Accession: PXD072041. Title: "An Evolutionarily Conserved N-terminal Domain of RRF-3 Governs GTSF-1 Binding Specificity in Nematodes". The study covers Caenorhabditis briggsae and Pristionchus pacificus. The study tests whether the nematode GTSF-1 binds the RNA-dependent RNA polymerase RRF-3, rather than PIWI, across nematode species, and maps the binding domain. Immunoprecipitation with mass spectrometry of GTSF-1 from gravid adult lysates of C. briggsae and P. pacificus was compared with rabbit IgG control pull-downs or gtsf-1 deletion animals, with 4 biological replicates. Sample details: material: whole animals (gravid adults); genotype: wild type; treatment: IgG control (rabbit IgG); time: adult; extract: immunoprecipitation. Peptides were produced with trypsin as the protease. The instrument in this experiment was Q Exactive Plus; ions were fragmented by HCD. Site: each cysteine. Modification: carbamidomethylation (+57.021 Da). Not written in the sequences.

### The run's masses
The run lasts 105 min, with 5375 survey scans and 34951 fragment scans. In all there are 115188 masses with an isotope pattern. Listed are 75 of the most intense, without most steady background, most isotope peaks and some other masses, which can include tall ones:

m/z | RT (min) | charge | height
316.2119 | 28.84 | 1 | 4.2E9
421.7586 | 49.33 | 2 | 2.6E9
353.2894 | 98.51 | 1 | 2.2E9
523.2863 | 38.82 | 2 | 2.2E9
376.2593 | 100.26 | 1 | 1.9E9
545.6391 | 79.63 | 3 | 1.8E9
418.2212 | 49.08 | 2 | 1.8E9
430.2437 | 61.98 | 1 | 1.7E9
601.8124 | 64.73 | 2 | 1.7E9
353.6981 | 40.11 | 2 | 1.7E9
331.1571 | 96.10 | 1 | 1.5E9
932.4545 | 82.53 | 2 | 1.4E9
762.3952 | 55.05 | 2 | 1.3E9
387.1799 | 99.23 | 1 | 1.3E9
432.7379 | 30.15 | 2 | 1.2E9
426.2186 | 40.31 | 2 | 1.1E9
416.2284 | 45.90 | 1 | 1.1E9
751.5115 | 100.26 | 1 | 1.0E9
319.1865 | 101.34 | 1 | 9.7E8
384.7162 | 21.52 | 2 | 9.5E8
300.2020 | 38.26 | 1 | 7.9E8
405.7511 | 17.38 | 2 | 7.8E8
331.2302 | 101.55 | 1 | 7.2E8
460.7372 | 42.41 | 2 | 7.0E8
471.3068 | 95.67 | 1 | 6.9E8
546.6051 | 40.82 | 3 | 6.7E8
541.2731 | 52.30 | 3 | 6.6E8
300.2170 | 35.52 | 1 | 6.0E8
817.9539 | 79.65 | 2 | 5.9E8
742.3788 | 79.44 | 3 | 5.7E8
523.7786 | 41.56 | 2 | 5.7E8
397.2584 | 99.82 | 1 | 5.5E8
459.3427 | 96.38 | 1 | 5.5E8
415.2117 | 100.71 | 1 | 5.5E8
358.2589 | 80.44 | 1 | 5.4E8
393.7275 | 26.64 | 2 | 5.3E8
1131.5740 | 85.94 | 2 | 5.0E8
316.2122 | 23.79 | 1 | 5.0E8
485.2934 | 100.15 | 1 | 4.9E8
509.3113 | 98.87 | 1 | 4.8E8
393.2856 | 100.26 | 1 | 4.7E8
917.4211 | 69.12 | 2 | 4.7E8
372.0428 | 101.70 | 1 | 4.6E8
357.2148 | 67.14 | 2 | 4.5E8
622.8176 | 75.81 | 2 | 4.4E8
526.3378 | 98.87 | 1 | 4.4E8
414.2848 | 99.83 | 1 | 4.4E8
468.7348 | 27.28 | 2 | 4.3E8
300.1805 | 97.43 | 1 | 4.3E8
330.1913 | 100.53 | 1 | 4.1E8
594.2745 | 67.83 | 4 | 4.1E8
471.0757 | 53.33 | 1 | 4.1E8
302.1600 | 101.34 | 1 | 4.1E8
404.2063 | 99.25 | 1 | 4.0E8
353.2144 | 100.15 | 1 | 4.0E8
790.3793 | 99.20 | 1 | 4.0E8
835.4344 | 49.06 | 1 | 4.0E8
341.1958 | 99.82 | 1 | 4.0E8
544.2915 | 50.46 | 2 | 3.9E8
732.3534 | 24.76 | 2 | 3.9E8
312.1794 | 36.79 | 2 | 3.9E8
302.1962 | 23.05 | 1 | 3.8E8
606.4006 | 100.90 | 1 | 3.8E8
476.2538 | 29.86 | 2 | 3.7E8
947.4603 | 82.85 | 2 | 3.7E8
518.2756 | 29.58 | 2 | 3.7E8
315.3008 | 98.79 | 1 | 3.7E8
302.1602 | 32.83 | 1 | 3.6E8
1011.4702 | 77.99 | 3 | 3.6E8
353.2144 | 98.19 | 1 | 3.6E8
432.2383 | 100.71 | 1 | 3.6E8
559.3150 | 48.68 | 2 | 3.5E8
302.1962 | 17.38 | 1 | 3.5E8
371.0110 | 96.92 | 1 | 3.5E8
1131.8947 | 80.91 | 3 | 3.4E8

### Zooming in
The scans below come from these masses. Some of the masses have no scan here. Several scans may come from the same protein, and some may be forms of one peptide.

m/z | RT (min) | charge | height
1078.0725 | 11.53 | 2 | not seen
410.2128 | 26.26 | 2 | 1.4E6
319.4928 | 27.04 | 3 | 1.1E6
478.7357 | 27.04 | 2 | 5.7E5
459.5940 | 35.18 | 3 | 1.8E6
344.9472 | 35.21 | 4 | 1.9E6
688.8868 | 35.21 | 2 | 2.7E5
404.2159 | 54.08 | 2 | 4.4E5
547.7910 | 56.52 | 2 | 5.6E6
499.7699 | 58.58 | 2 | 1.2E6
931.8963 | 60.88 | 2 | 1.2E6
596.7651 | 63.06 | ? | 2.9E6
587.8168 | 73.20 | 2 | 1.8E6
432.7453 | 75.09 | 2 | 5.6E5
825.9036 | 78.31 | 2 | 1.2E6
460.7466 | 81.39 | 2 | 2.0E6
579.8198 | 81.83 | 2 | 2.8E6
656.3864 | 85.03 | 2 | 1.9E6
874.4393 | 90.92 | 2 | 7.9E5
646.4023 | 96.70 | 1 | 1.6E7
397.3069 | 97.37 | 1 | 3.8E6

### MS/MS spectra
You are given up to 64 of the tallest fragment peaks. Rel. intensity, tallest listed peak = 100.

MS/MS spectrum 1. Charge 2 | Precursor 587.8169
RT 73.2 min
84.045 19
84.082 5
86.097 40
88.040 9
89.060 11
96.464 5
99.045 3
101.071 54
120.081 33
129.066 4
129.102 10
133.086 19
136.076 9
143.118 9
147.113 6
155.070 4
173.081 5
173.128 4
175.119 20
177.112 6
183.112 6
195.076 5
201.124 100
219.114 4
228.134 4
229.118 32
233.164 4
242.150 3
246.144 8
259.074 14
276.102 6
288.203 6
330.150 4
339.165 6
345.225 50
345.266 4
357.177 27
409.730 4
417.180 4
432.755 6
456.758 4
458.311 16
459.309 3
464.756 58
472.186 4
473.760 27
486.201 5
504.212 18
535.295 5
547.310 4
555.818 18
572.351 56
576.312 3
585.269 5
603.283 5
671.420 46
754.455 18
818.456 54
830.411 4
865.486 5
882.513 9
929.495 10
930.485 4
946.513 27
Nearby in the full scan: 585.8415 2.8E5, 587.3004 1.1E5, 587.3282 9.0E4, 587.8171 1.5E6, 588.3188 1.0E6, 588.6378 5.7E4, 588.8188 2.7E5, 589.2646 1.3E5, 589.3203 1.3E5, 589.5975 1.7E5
Best hit: DLQM[Oxidation]VNIGLR
Confidence in the match: high
Alternatives: none
Assignments:
175.119  y1 +R
288.203  y2 +L
345.225  y3 +G
458.311  y4 +I
572.351  y5 +N
671.420  y6 +V
818.456  y7 +M[Oxidation]
409.730  y7 2+
946.513  y8 +Q
473.760  y8 2+
229.118  b2 +DL
357.177  b3 +Q
504.212  b4 +M[Oxidation]
603.283  b5 +V
830.411  b7 +NI
754.455  y7-CH4SO
882.513  y8-CH4SO
929.495  y8-NH3
339.165  b3-H2O
486.201  b4-H2O
585.269  b5-H2O
88.040  a1
201.124  a2
555.818  precursor-CH4SO 2+
228.134  int(NI)
242.150  int(LQ)
276.102  int(QM[Oxidation])
84.045  Q-NH3 immonium
86.097  L/I immonium
101.071  Q immonium

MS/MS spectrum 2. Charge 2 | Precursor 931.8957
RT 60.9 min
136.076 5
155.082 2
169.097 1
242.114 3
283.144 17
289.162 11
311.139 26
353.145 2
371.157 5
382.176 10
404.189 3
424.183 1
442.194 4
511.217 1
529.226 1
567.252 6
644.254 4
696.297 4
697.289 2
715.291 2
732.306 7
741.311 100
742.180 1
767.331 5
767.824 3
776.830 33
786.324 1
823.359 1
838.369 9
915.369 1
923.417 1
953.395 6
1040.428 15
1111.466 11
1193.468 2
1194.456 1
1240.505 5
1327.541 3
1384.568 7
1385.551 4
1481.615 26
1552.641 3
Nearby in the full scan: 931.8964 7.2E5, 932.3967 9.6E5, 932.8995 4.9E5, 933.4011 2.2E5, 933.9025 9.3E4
Best hit: YFAPGSEASDAAEYDGGR
Confidence in the match: high
Alternatives: none
Assignments:
289.162  y3 +GGR
404.189  y4 +D
567.252  y5 +Y
696.297  y6 +E
767.331  y7 +A
838.369  y8 +A
953.395  y9 +D
1040.428  y10 +S
1111.466  y11 +A
1240.505  y12 +E
1327.541  y13 +S
1384.568  y14 +G
1481.615  y15 +P
741.311  y15 2+
1552.641  y16 +A
776.830  y16 2+
311.139  b2 +YF
382.176  b3 +A
823.359  b8
732.306  y15-H2O 2+
767.824  y16-H2O 2+
283.144  a2
155.082  int(PG)
169.097  int(AP)
242.114  int(PGS)
371.157  int(PGSE)
442.194  int(PGSEA)
529.226  int(PGSEAS)
136.076  Y immonium

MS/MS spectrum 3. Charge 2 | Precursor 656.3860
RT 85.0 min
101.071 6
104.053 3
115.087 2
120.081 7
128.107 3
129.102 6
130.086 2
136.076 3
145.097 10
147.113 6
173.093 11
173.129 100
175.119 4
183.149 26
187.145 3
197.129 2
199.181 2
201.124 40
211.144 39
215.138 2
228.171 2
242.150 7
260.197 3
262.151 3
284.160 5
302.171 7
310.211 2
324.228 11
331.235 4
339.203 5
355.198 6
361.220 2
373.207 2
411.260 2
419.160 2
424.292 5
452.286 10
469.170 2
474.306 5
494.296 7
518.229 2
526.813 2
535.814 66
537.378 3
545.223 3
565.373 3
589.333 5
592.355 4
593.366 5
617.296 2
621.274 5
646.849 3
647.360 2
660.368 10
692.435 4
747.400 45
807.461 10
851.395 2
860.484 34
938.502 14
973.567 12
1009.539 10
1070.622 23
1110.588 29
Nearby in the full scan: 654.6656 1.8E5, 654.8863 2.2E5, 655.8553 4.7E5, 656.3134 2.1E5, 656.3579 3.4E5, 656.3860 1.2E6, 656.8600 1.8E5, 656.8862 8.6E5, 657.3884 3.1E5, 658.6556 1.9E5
Best hit: AGLPLISADLVSR
Confidence in the match: high
Alternatives: none
Assignments:
175.119  y1 +R
262.151  y2 +S
361.220  y3 +V
474.306  y4 +L
589.333  y5 +D
660.368  y6 +A
747.400  y7 +S
860.484  y8 +I
973.567  y9 +L
1070.622  y10 +P
535.814  y10 2+
592.355  y11 2+ +L
242.150  b3 +AGL
339.203  b4 +P
452.286  b5 +L
565.373  b6 +I
526.813  y10-H2O 2+
101.071  a2
424.292  a5
537.378  a6
324.228  int(LPL)
411.260  int(PLIS)

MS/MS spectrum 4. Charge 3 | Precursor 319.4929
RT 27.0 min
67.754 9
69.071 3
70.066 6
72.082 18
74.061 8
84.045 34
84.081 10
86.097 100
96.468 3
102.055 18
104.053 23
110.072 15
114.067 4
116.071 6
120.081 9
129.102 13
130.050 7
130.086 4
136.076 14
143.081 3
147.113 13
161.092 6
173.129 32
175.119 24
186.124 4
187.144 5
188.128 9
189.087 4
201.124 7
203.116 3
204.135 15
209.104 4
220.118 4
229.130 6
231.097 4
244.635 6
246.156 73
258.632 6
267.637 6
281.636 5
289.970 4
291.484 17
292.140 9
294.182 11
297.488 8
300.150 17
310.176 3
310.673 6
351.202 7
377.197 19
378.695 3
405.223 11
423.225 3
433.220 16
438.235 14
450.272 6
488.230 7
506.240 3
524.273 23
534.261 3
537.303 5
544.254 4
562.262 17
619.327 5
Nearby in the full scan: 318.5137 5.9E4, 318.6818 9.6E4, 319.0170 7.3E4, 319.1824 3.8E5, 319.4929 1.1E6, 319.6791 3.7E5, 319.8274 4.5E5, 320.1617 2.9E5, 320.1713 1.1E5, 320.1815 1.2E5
Best hit: EAHLEMAR
Confidence in the match: high
Alternatives: none
Assignments:
175.119  y1 +R
246.156  y2 +A
377.197  y3 +M
506.240  y4 +E
619.327  y5 +L
378.695  y6 2+ +H
229.130  y2-NH3
488.230  y4-H2O
433.220  b4-H2O
562.262  b5-H2O
281.636  b5-H2O 2+
102.055  a1
209.104  int(AH)
84.045  E-H2O immonium
86.097  L/I immonium
104.053  M immonium
110.072  H immonium

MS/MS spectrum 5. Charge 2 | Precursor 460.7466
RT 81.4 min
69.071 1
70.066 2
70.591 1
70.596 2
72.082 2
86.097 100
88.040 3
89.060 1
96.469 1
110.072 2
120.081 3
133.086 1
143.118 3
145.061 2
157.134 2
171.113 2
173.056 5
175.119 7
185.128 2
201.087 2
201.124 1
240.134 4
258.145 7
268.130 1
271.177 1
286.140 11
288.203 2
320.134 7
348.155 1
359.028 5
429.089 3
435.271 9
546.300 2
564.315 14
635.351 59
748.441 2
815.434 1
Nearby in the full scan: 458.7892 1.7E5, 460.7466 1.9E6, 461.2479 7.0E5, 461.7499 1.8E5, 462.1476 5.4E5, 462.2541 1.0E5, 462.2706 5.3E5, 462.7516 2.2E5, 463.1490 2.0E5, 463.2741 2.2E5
Best hit: DGIAEFLR
Confidence in the match: high
Alternatives: none
Assignments:
175.119  y1 +R
288.203  y2 +L
435.271  y3 +F
564.315  y4 +E
635.351  y5 +A
748.441  y6 +I
173.056  b2 +DG
286.140  b3 +I
271.177  y2-NH3
546.300  y4-H2O
268.130  b3-H2O
88.040  a1
145.061  a2
258.145  a3
143.118  int(GI-CO)
157.134  int(IA-CO)
171.113  int(GI)
185.128  int(IA)
201.087  int(AE)
348.155  int(AEF)
86.097  L/I immonium
120.081  F immonium

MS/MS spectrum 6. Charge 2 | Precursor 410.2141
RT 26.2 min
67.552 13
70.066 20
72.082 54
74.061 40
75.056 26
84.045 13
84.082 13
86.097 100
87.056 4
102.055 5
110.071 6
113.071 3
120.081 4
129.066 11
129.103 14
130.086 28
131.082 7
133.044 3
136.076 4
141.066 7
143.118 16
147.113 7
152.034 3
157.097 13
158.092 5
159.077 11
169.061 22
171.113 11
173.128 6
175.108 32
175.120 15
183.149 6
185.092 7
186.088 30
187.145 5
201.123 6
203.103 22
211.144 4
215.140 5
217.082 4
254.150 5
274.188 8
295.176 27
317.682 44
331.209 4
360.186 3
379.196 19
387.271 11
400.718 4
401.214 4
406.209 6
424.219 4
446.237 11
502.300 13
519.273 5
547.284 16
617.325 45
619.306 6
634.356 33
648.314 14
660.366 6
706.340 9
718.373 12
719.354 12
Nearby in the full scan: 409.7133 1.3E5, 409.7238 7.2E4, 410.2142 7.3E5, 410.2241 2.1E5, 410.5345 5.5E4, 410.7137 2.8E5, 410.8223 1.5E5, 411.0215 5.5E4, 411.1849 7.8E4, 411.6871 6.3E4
Best hit: TTDDIVR
Confidence in the match: high
Alternatives: none
Assignments:
175.120  y1 +R
274.188  y2 +V
387.271  y3 +I
502.300  y4 +D
617.325  y5 +D
718.373  y6 +T
203.103  b2 +TT
158.092  y1-NH3
185.092  b2-H2O
74.061  a1
175.108  a2
72.082  V immonium
86.097  L/I immonium

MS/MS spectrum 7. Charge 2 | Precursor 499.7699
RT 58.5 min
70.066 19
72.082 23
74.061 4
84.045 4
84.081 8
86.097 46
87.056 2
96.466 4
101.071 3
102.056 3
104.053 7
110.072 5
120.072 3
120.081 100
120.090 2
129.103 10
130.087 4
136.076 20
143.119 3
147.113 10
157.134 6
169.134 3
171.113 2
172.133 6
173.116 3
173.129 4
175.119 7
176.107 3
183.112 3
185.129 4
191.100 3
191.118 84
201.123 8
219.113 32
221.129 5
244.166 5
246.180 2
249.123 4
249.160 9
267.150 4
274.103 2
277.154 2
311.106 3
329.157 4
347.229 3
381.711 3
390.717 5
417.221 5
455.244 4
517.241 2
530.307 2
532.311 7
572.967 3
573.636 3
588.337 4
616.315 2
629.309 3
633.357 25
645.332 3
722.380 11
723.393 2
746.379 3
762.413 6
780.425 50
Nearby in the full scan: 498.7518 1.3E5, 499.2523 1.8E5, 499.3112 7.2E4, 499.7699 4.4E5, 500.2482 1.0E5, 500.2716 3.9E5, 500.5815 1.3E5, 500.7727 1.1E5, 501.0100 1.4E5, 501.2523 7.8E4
Best hit: AFFTNATVK
Confidence in the match: high
Alternatives: none
Assignments:
147.113  y1 +K
246.180  y2 +V
347.229  y3 +T
532.311  y5 +NA
633.357  y6 +T
780.425  y7 +F
390.717  y7 2+
219.113  b2 +AF
129.103  y1-H2O
130.087  y1-NH3
201.123  y4-NH3 2+
762.413  y7-H2O
381.711  y7-H2O 2+
455.244  y8-H2O 2+
191.118  a2
221.129  int(FT-CO)
249.123  int(FT)
72.082  V immonium
74.061  T immonium
84.081  K-NH3 immonium
87.056  N immonium
120.081  F immonium

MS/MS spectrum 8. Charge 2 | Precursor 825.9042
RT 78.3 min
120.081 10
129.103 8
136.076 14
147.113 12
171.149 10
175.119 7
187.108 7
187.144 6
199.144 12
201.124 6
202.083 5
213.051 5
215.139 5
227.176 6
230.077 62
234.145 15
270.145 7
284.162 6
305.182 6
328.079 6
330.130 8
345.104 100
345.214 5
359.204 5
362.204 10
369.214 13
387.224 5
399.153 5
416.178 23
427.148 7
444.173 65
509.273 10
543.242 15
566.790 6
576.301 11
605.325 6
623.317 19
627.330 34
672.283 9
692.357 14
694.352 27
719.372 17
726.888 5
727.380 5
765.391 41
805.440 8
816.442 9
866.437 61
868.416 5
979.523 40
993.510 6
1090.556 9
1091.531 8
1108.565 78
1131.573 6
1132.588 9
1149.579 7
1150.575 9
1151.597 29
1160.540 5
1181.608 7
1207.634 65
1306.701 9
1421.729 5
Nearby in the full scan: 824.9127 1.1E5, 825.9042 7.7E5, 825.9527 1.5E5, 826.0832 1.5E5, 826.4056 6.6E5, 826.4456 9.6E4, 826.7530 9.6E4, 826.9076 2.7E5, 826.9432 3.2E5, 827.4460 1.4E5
Best hit: NDDVVELTAANFQSK
Confidence in the match: high
Alternatives: none
Assignments:
147.113  y1 +K
234.145  y2 +S
362.204  y3 +Q
509.273  y4 +F
623.317  y5 +N
694.352  y6 +A
765.391  y7 +A
866.437  y8 +T
979.523  y9 +L
1108.565  y10 +E
1207.634  y11 +V
1306.701  y12 +V
1421.729  y13 +D
230.077  b2 +ND
345.104  b3 +D
444.173  b4 +V
543.242  b5 +V
672.283  b6 +E
129.103  y1-H2O
1090.556  y10-H2O
1091.531  y10-NH3
213.051  b2-NH3
328.079  b3-NH3
427.148  b4-NH3
202.083  a2
416.178  a4
171.149  int(VV-CO)
187.144  int(LT-CO)
199.144  int(VV)
215.139  int(LT)
330.130  int(DDV)
120.081  F immonium

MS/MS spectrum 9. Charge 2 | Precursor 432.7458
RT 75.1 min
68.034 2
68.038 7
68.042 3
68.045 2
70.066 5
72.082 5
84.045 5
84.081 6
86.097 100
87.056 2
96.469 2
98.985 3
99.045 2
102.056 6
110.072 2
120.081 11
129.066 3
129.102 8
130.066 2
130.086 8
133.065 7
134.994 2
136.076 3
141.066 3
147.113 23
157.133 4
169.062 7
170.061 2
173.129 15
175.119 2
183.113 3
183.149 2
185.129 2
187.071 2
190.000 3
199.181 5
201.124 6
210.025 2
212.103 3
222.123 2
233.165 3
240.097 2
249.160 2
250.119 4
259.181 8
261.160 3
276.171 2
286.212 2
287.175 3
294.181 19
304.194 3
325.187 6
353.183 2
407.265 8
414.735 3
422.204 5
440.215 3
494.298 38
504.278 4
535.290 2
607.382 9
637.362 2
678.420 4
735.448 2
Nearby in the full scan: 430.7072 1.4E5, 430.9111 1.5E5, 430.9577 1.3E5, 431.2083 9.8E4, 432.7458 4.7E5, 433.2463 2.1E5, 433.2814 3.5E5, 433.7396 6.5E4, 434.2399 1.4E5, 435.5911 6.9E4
Best hit: AGELSLFK
Confidence in the match: fairly high
Alternatives: none
Assignments:
147.113  y1 +K
294.181  y2 +F
407.265  y3 +L
494.298  y4 +S
607.382  y5 +L
304.194  y5 2+
129.066  b2 +AG
129.102  y1-H2O
130.086  y1-NH3
276.171  y2-H2O
240.097  b3-H2O
353.183  b4-H2O
440.215  b5-H2O
169.062  int(GE-H2O)
173.129  int(LS-CO)
183.113  int(LS-H2O)
187.071  int(GE)
201.124  int(LS)
233.165  int(LF-CO)
261.160  int(LF)
84.045  E-H2O immonium
84.081  K-NH3 immonium
86.097  L/I immonium
102.056  E immonium
120.081  F immonium

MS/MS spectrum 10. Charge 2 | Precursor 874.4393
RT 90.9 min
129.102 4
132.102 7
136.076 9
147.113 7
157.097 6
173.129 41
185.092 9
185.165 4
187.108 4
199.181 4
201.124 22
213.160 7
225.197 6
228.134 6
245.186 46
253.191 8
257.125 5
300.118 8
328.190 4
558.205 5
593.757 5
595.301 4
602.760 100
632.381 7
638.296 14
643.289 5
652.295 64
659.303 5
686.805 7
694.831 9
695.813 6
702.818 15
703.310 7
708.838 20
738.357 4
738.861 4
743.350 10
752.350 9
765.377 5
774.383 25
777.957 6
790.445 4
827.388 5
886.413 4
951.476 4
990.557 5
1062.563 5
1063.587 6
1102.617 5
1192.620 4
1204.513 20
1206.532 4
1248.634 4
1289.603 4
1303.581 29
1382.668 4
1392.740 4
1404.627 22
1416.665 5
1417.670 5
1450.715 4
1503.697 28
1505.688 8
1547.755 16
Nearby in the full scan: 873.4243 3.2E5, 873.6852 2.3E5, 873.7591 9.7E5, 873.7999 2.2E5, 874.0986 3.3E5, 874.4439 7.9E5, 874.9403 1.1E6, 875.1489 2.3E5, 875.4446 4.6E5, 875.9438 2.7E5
Best hit: SLPSDEELRDFDVLI
Confidence in the match: high
Alternatives: none
Assignments:
132.102  y1 +I
245.186  y2 +L
990.557  y8
1248.634  y10 +EE
1450.715  y12 +SD
1547.755  y13 +P
774.383  y13 2+
201.124  b2 +SL
1289.603  b11
1404.627  b12 +D
702.818  b12 2+
1503.697  b13 +V
752.350  b13 2+
765.377  y13-H2O 2+
743.350  b13-H2O 2+
173.129  a2
300.118  int(PSD)
558.205  int(PSDEE)

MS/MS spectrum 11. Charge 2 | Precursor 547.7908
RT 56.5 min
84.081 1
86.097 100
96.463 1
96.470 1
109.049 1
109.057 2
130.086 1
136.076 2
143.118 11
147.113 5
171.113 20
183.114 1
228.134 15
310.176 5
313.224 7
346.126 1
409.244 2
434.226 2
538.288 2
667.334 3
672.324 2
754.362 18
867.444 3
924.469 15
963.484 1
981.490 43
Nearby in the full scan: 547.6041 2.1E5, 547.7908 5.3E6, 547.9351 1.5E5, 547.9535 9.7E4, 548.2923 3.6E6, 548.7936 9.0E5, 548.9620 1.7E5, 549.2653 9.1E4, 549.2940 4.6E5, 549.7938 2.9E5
Best hit: IGGLSEEVYK
Confidence in the match: high
Alternatives: none
Assignments:
147.113  y1 +K
310.176  y2 +Y
409.244  y3 +V
538.288  y4 +E
667.334  y5 +E
754.362  y6 +S
867.444  y7 +L
434.226  y7 2+
924.469  y8 +G
981.490  y9 +G
171.113  b2 +IG
228.134  b3 +G
130.086  y1-NH3
963.484  y9-H2O
143.118  a2
346.126  int(SEE)
84.081  K-NH3 immonium
86.097  L/I immonium
136.076  Y immonium

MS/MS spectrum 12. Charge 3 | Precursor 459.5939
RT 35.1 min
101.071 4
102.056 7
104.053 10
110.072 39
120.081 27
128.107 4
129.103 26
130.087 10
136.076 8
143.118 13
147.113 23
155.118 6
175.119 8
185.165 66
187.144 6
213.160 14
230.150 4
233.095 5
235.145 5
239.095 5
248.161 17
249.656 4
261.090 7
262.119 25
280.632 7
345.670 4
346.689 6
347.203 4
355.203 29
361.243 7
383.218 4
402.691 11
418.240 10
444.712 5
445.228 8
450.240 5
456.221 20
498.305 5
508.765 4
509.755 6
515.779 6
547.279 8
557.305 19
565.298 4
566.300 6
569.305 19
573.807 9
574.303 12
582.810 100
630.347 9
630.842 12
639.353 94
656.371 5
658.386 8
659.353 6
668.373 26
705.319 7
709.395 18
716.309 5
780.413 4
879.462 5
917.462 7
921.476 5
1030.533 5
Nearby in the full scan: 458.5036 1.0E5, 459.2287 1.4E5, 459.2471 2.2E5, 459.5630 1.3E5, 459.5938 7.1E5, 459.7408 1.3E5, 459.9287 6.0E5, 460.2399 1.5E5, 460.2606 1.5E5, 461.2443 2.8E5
Best hit: VLSRPDPNHLTK
Confidence in the match: high
Alternatives: none
Assignments:
147.113  y1 +K
248.161  y2 +T
361.243  y3 +L
498.305  y4 +H
249.656  y4 2+
709.395  y6 +PN
355.203  y6 2+
921.476  y8 +PD
582.810  y10 2+ +SR
639.353  y11 2+ +L
213.160  b2 +VL
668.373  b6
383.218  b7 2+ +P
879.462  b8 +N
508.765  b9 2+ +H
129.103  y1-H2O
130.087  y1-NH3
230.150  y2-H2O
346.689  y6-NH3 2+
573.807  y10-H2O 2+
574.303  y10-NH3 2+
630.347  y11-H2O 2+
630.842  y11-NH3 2+
185.165  a2
456.221  int(SRPD)
110.072  H immonium

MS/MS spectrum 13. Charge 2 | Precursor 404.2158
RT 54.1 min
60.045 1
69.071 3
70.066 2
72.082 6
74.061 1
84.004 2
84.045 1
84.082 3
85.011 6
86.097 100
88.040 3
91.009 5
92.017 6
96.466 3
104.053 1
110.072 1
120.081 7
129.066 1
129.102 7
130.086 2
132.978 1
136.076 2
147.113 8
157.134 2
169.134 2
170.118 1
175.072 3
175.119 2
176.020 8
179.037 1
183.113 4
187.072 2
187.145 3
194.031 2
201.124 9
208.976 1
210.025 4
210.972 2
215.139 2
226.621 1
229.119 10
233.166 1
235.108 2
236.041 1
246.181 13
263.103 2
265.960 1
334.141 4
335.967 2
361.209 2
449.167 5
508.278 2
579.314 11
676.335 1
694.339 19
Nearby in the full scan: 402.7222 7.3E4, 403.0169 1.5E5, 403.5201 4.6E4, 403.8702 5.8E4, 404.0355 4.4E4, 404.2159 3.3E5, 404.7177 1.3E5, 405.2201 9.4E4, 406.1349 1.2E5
Best hit: IDAFDVK
Confidence in the match: high
Alternatives: none
Assignments:
147.113  y1 +K
246.181  y2 +V
361.209  y3 +D
508.278  y4 +F
579.314  y5 +A
694.339  y6 +D
229.119  b2 +ID
129.102  y1-H2O
130.086  y1-NH3
676.335  y6-H2O
201.124  a2
187.072  int(DA)
235.108  int(FD-CO)
263.103  int(FD)
334.141  int(DAF)
449.167  int(DAFD)
72.082  V immonium
84.082  K-NH3 immonium
86.097  L/I immonium
88.040  D immonium
120.081  F immonium

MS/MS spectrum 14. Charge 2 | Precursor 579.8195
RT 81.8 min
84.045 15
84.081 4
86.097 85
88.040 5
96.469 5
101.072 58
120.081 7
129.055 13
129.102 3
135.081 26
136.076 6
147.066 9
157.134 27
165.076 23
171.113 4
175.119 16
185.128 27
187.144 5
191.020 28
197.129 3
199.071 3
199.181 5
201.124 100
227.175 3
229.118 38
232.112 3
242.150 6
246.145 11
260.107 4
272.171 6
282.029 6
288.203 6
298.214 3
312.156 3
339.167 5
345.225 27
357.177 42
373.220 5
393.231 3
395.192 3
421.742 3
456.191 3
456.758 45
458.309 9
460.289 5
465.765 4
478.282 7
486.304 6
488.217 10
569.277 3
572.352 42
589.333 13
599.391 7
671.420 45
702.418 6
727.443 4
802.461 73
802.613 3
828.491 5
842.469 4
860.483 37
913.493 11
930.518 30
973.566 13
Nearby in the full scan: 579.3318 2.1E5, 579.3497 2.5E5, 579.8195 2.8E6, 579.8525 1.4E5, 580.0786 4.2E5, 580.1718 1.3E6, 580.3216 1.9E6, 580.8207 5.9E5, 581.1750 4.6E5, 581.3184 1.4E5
Compared with scan 1, the neutral mass is about 15.99 Da lighter. Shared peaks include scan 1's b2, b3, y1, y2, y3, y4, y5 and y6. Shifted by that mass, divided by the ion's charge: that scan's b4 to 488.217, y7 to 802.461, y8 to 930.518, y8 2+ to 465.765.
Best hit: DLQMVNIGLR
Confidence in the match: high
Alternatives: none
Assignments:
175.119  y1 +R
288.203  y2 +L
345.225  y3 +G
458.309  y4 +I
572.352  y5 +N
671.420  y6 +V
802.461  y7 +M
930.518  y8 +Q
465.765  y8 2+
229.118  b2 +DL
357.177  b3 +Q
488.217  b4 +M
913.493  y8-NH3
339.167  b3-H2O
569.277  b5-H2O
88.040  a1
201.124  a2
171.113  int(IG)
232.112  int(QM-CO)
242.150  int(LQ)
260.107  int(QM)
84.045  Q-NH3 immonium
86.097  L/I immonium
101.072  Q immonium
Looks chimeric with: ALIGTIEATIR, 2+, precursor 579.35. Ions: b2 185.128, b3 298.214, y4 460.289, y5 589.333, y6 702.418, y8 860.483, y9 973.566

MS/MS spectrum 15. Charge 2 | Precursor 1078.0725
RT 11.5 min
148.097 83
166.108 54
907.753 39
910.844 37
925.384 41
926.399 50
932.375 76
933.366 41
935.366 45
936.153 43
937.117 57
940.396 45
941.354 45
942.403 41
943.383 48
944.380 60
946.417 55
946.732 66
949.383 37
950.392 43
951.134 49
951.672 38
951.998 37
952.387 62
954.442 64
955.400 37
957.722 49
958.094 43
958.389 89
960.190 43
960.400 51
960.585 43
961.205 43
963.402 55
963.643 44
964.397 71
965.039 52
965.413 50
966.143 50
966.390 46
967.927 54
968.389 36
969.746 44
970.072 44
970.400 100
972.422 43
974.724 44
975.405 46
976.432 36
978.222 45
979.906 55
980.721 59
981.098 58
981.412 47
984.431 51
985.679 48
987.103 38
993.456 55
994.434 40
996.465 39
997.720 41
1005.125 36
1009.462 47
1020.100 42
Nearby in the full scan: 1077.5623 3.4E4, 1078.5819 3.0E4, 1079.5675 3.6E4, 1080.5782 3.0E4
Best hit: unassigned

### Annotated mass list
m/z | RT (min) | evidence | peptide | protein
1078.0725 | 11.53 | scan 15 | no label | -
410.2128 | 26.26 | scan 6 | TTDDIVR | protein disulfide-isomerase (A0A2A6C505)
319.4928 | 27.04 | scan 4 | EAHLEMAR | NADH dehydrogenase [ubiquinone] 1 beta subcomplex subunit 11, mitochondrial (A0A2A6CB42)
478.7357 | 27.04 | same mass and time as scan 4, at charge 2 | EAHLEMAR | NADH dehydrogenase [ubiquinone] 1 beta subcomplex subunit 11, mitochondrial (A0A2A6CB42)
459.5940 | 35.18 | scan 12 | VLSRPDPNHLTK | Prohibitin (A0A2A6B8L4)
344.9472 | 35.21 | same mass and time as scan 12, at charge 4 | VLSRPDPNHLTK | Prohibitin (A0A2A6B8L4)
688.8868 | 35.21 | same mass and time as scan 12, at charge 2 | VLSRPDPNHLTK | Prohibitin (A0A2A6B8L4)
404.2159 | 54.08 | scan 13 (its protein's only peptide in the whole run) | IDAFDVK | Small ribosomal subunit protein bS6m (A0A2A6CC57) (rests on one peptide)
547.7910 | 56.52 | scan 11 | IGGLSEEVYK | Prohibitin (A0A2A6B8L4)
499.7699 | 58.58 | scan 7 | AFFTNATVK | ATP-synt_DE_N domain-containing protein (A0A2A6B5V6)
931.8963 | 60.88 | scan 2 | YFAPGSEASDAAEYDGGR | protein disulfide-isomerase (A0A2A6C505)
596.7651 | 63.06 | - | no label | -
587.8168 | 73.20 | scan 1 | DLQM[Oxidation]VNIGLR | Prohibitin (A0A2A6B8L4)
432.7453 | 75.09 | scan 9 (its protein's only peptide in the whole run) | AGELSLFK | Ptr-21 (A0A2A6BP47) (rests on one peptide)
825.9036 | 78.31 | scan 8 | NDDVVELTAANFQSK | protein disulfide-isomerase (A0A2A6C505)
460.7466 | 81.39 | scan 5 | DGIAEFLR | protein disulfide-isomerase (A0A2A6C505)
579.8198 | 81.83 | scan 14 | DLQMVNIGLR | Prohibitin (A0A2A6B8L4)
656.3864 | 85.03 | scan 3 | AGLPLISADLVSR | NADH dehydrogenase [ubiquinone] 1 beta subcomplex subunit 11, mitochondrial (A0A2A6CB42)
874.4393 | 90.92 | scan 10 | SLPSDEELRDFDVLI | NADH dehydrogenase [ubiquinone] 1 beta subcomplex subunit 11, mitochondrial (A0A2A6CB42)
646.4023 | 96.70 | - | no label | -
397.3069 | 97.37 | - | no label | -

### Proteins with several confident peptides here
- Scans 1, 11, 12 and 14: 3 peptides of Prohibitin (WBGene00110874, A0A2A6B8L4, Pristionchus pacificus). These scans cover residues 55-64 and 97-118 of its 301 residues.
- Scans 2, 5, 6 and 8: 4 peptides of protein disulfide-isomerase (WBGene00282038, A0A2A6C505, Pristionchus pacificus). These scans cover residues 160-174, 332-356 and 472-479 of its 530 residues.
- Scans 3, 4 and 10: 3 peptides of NADH dehydrogenase [ubiquinone] 1 beta subcomplex subunit 11, mitochondrial (WBGene00206177, A0A2A6CB42, Pristionchus pacificus). These scans cover residues 139-146, 150-162 and 168-182 of its 182 residues.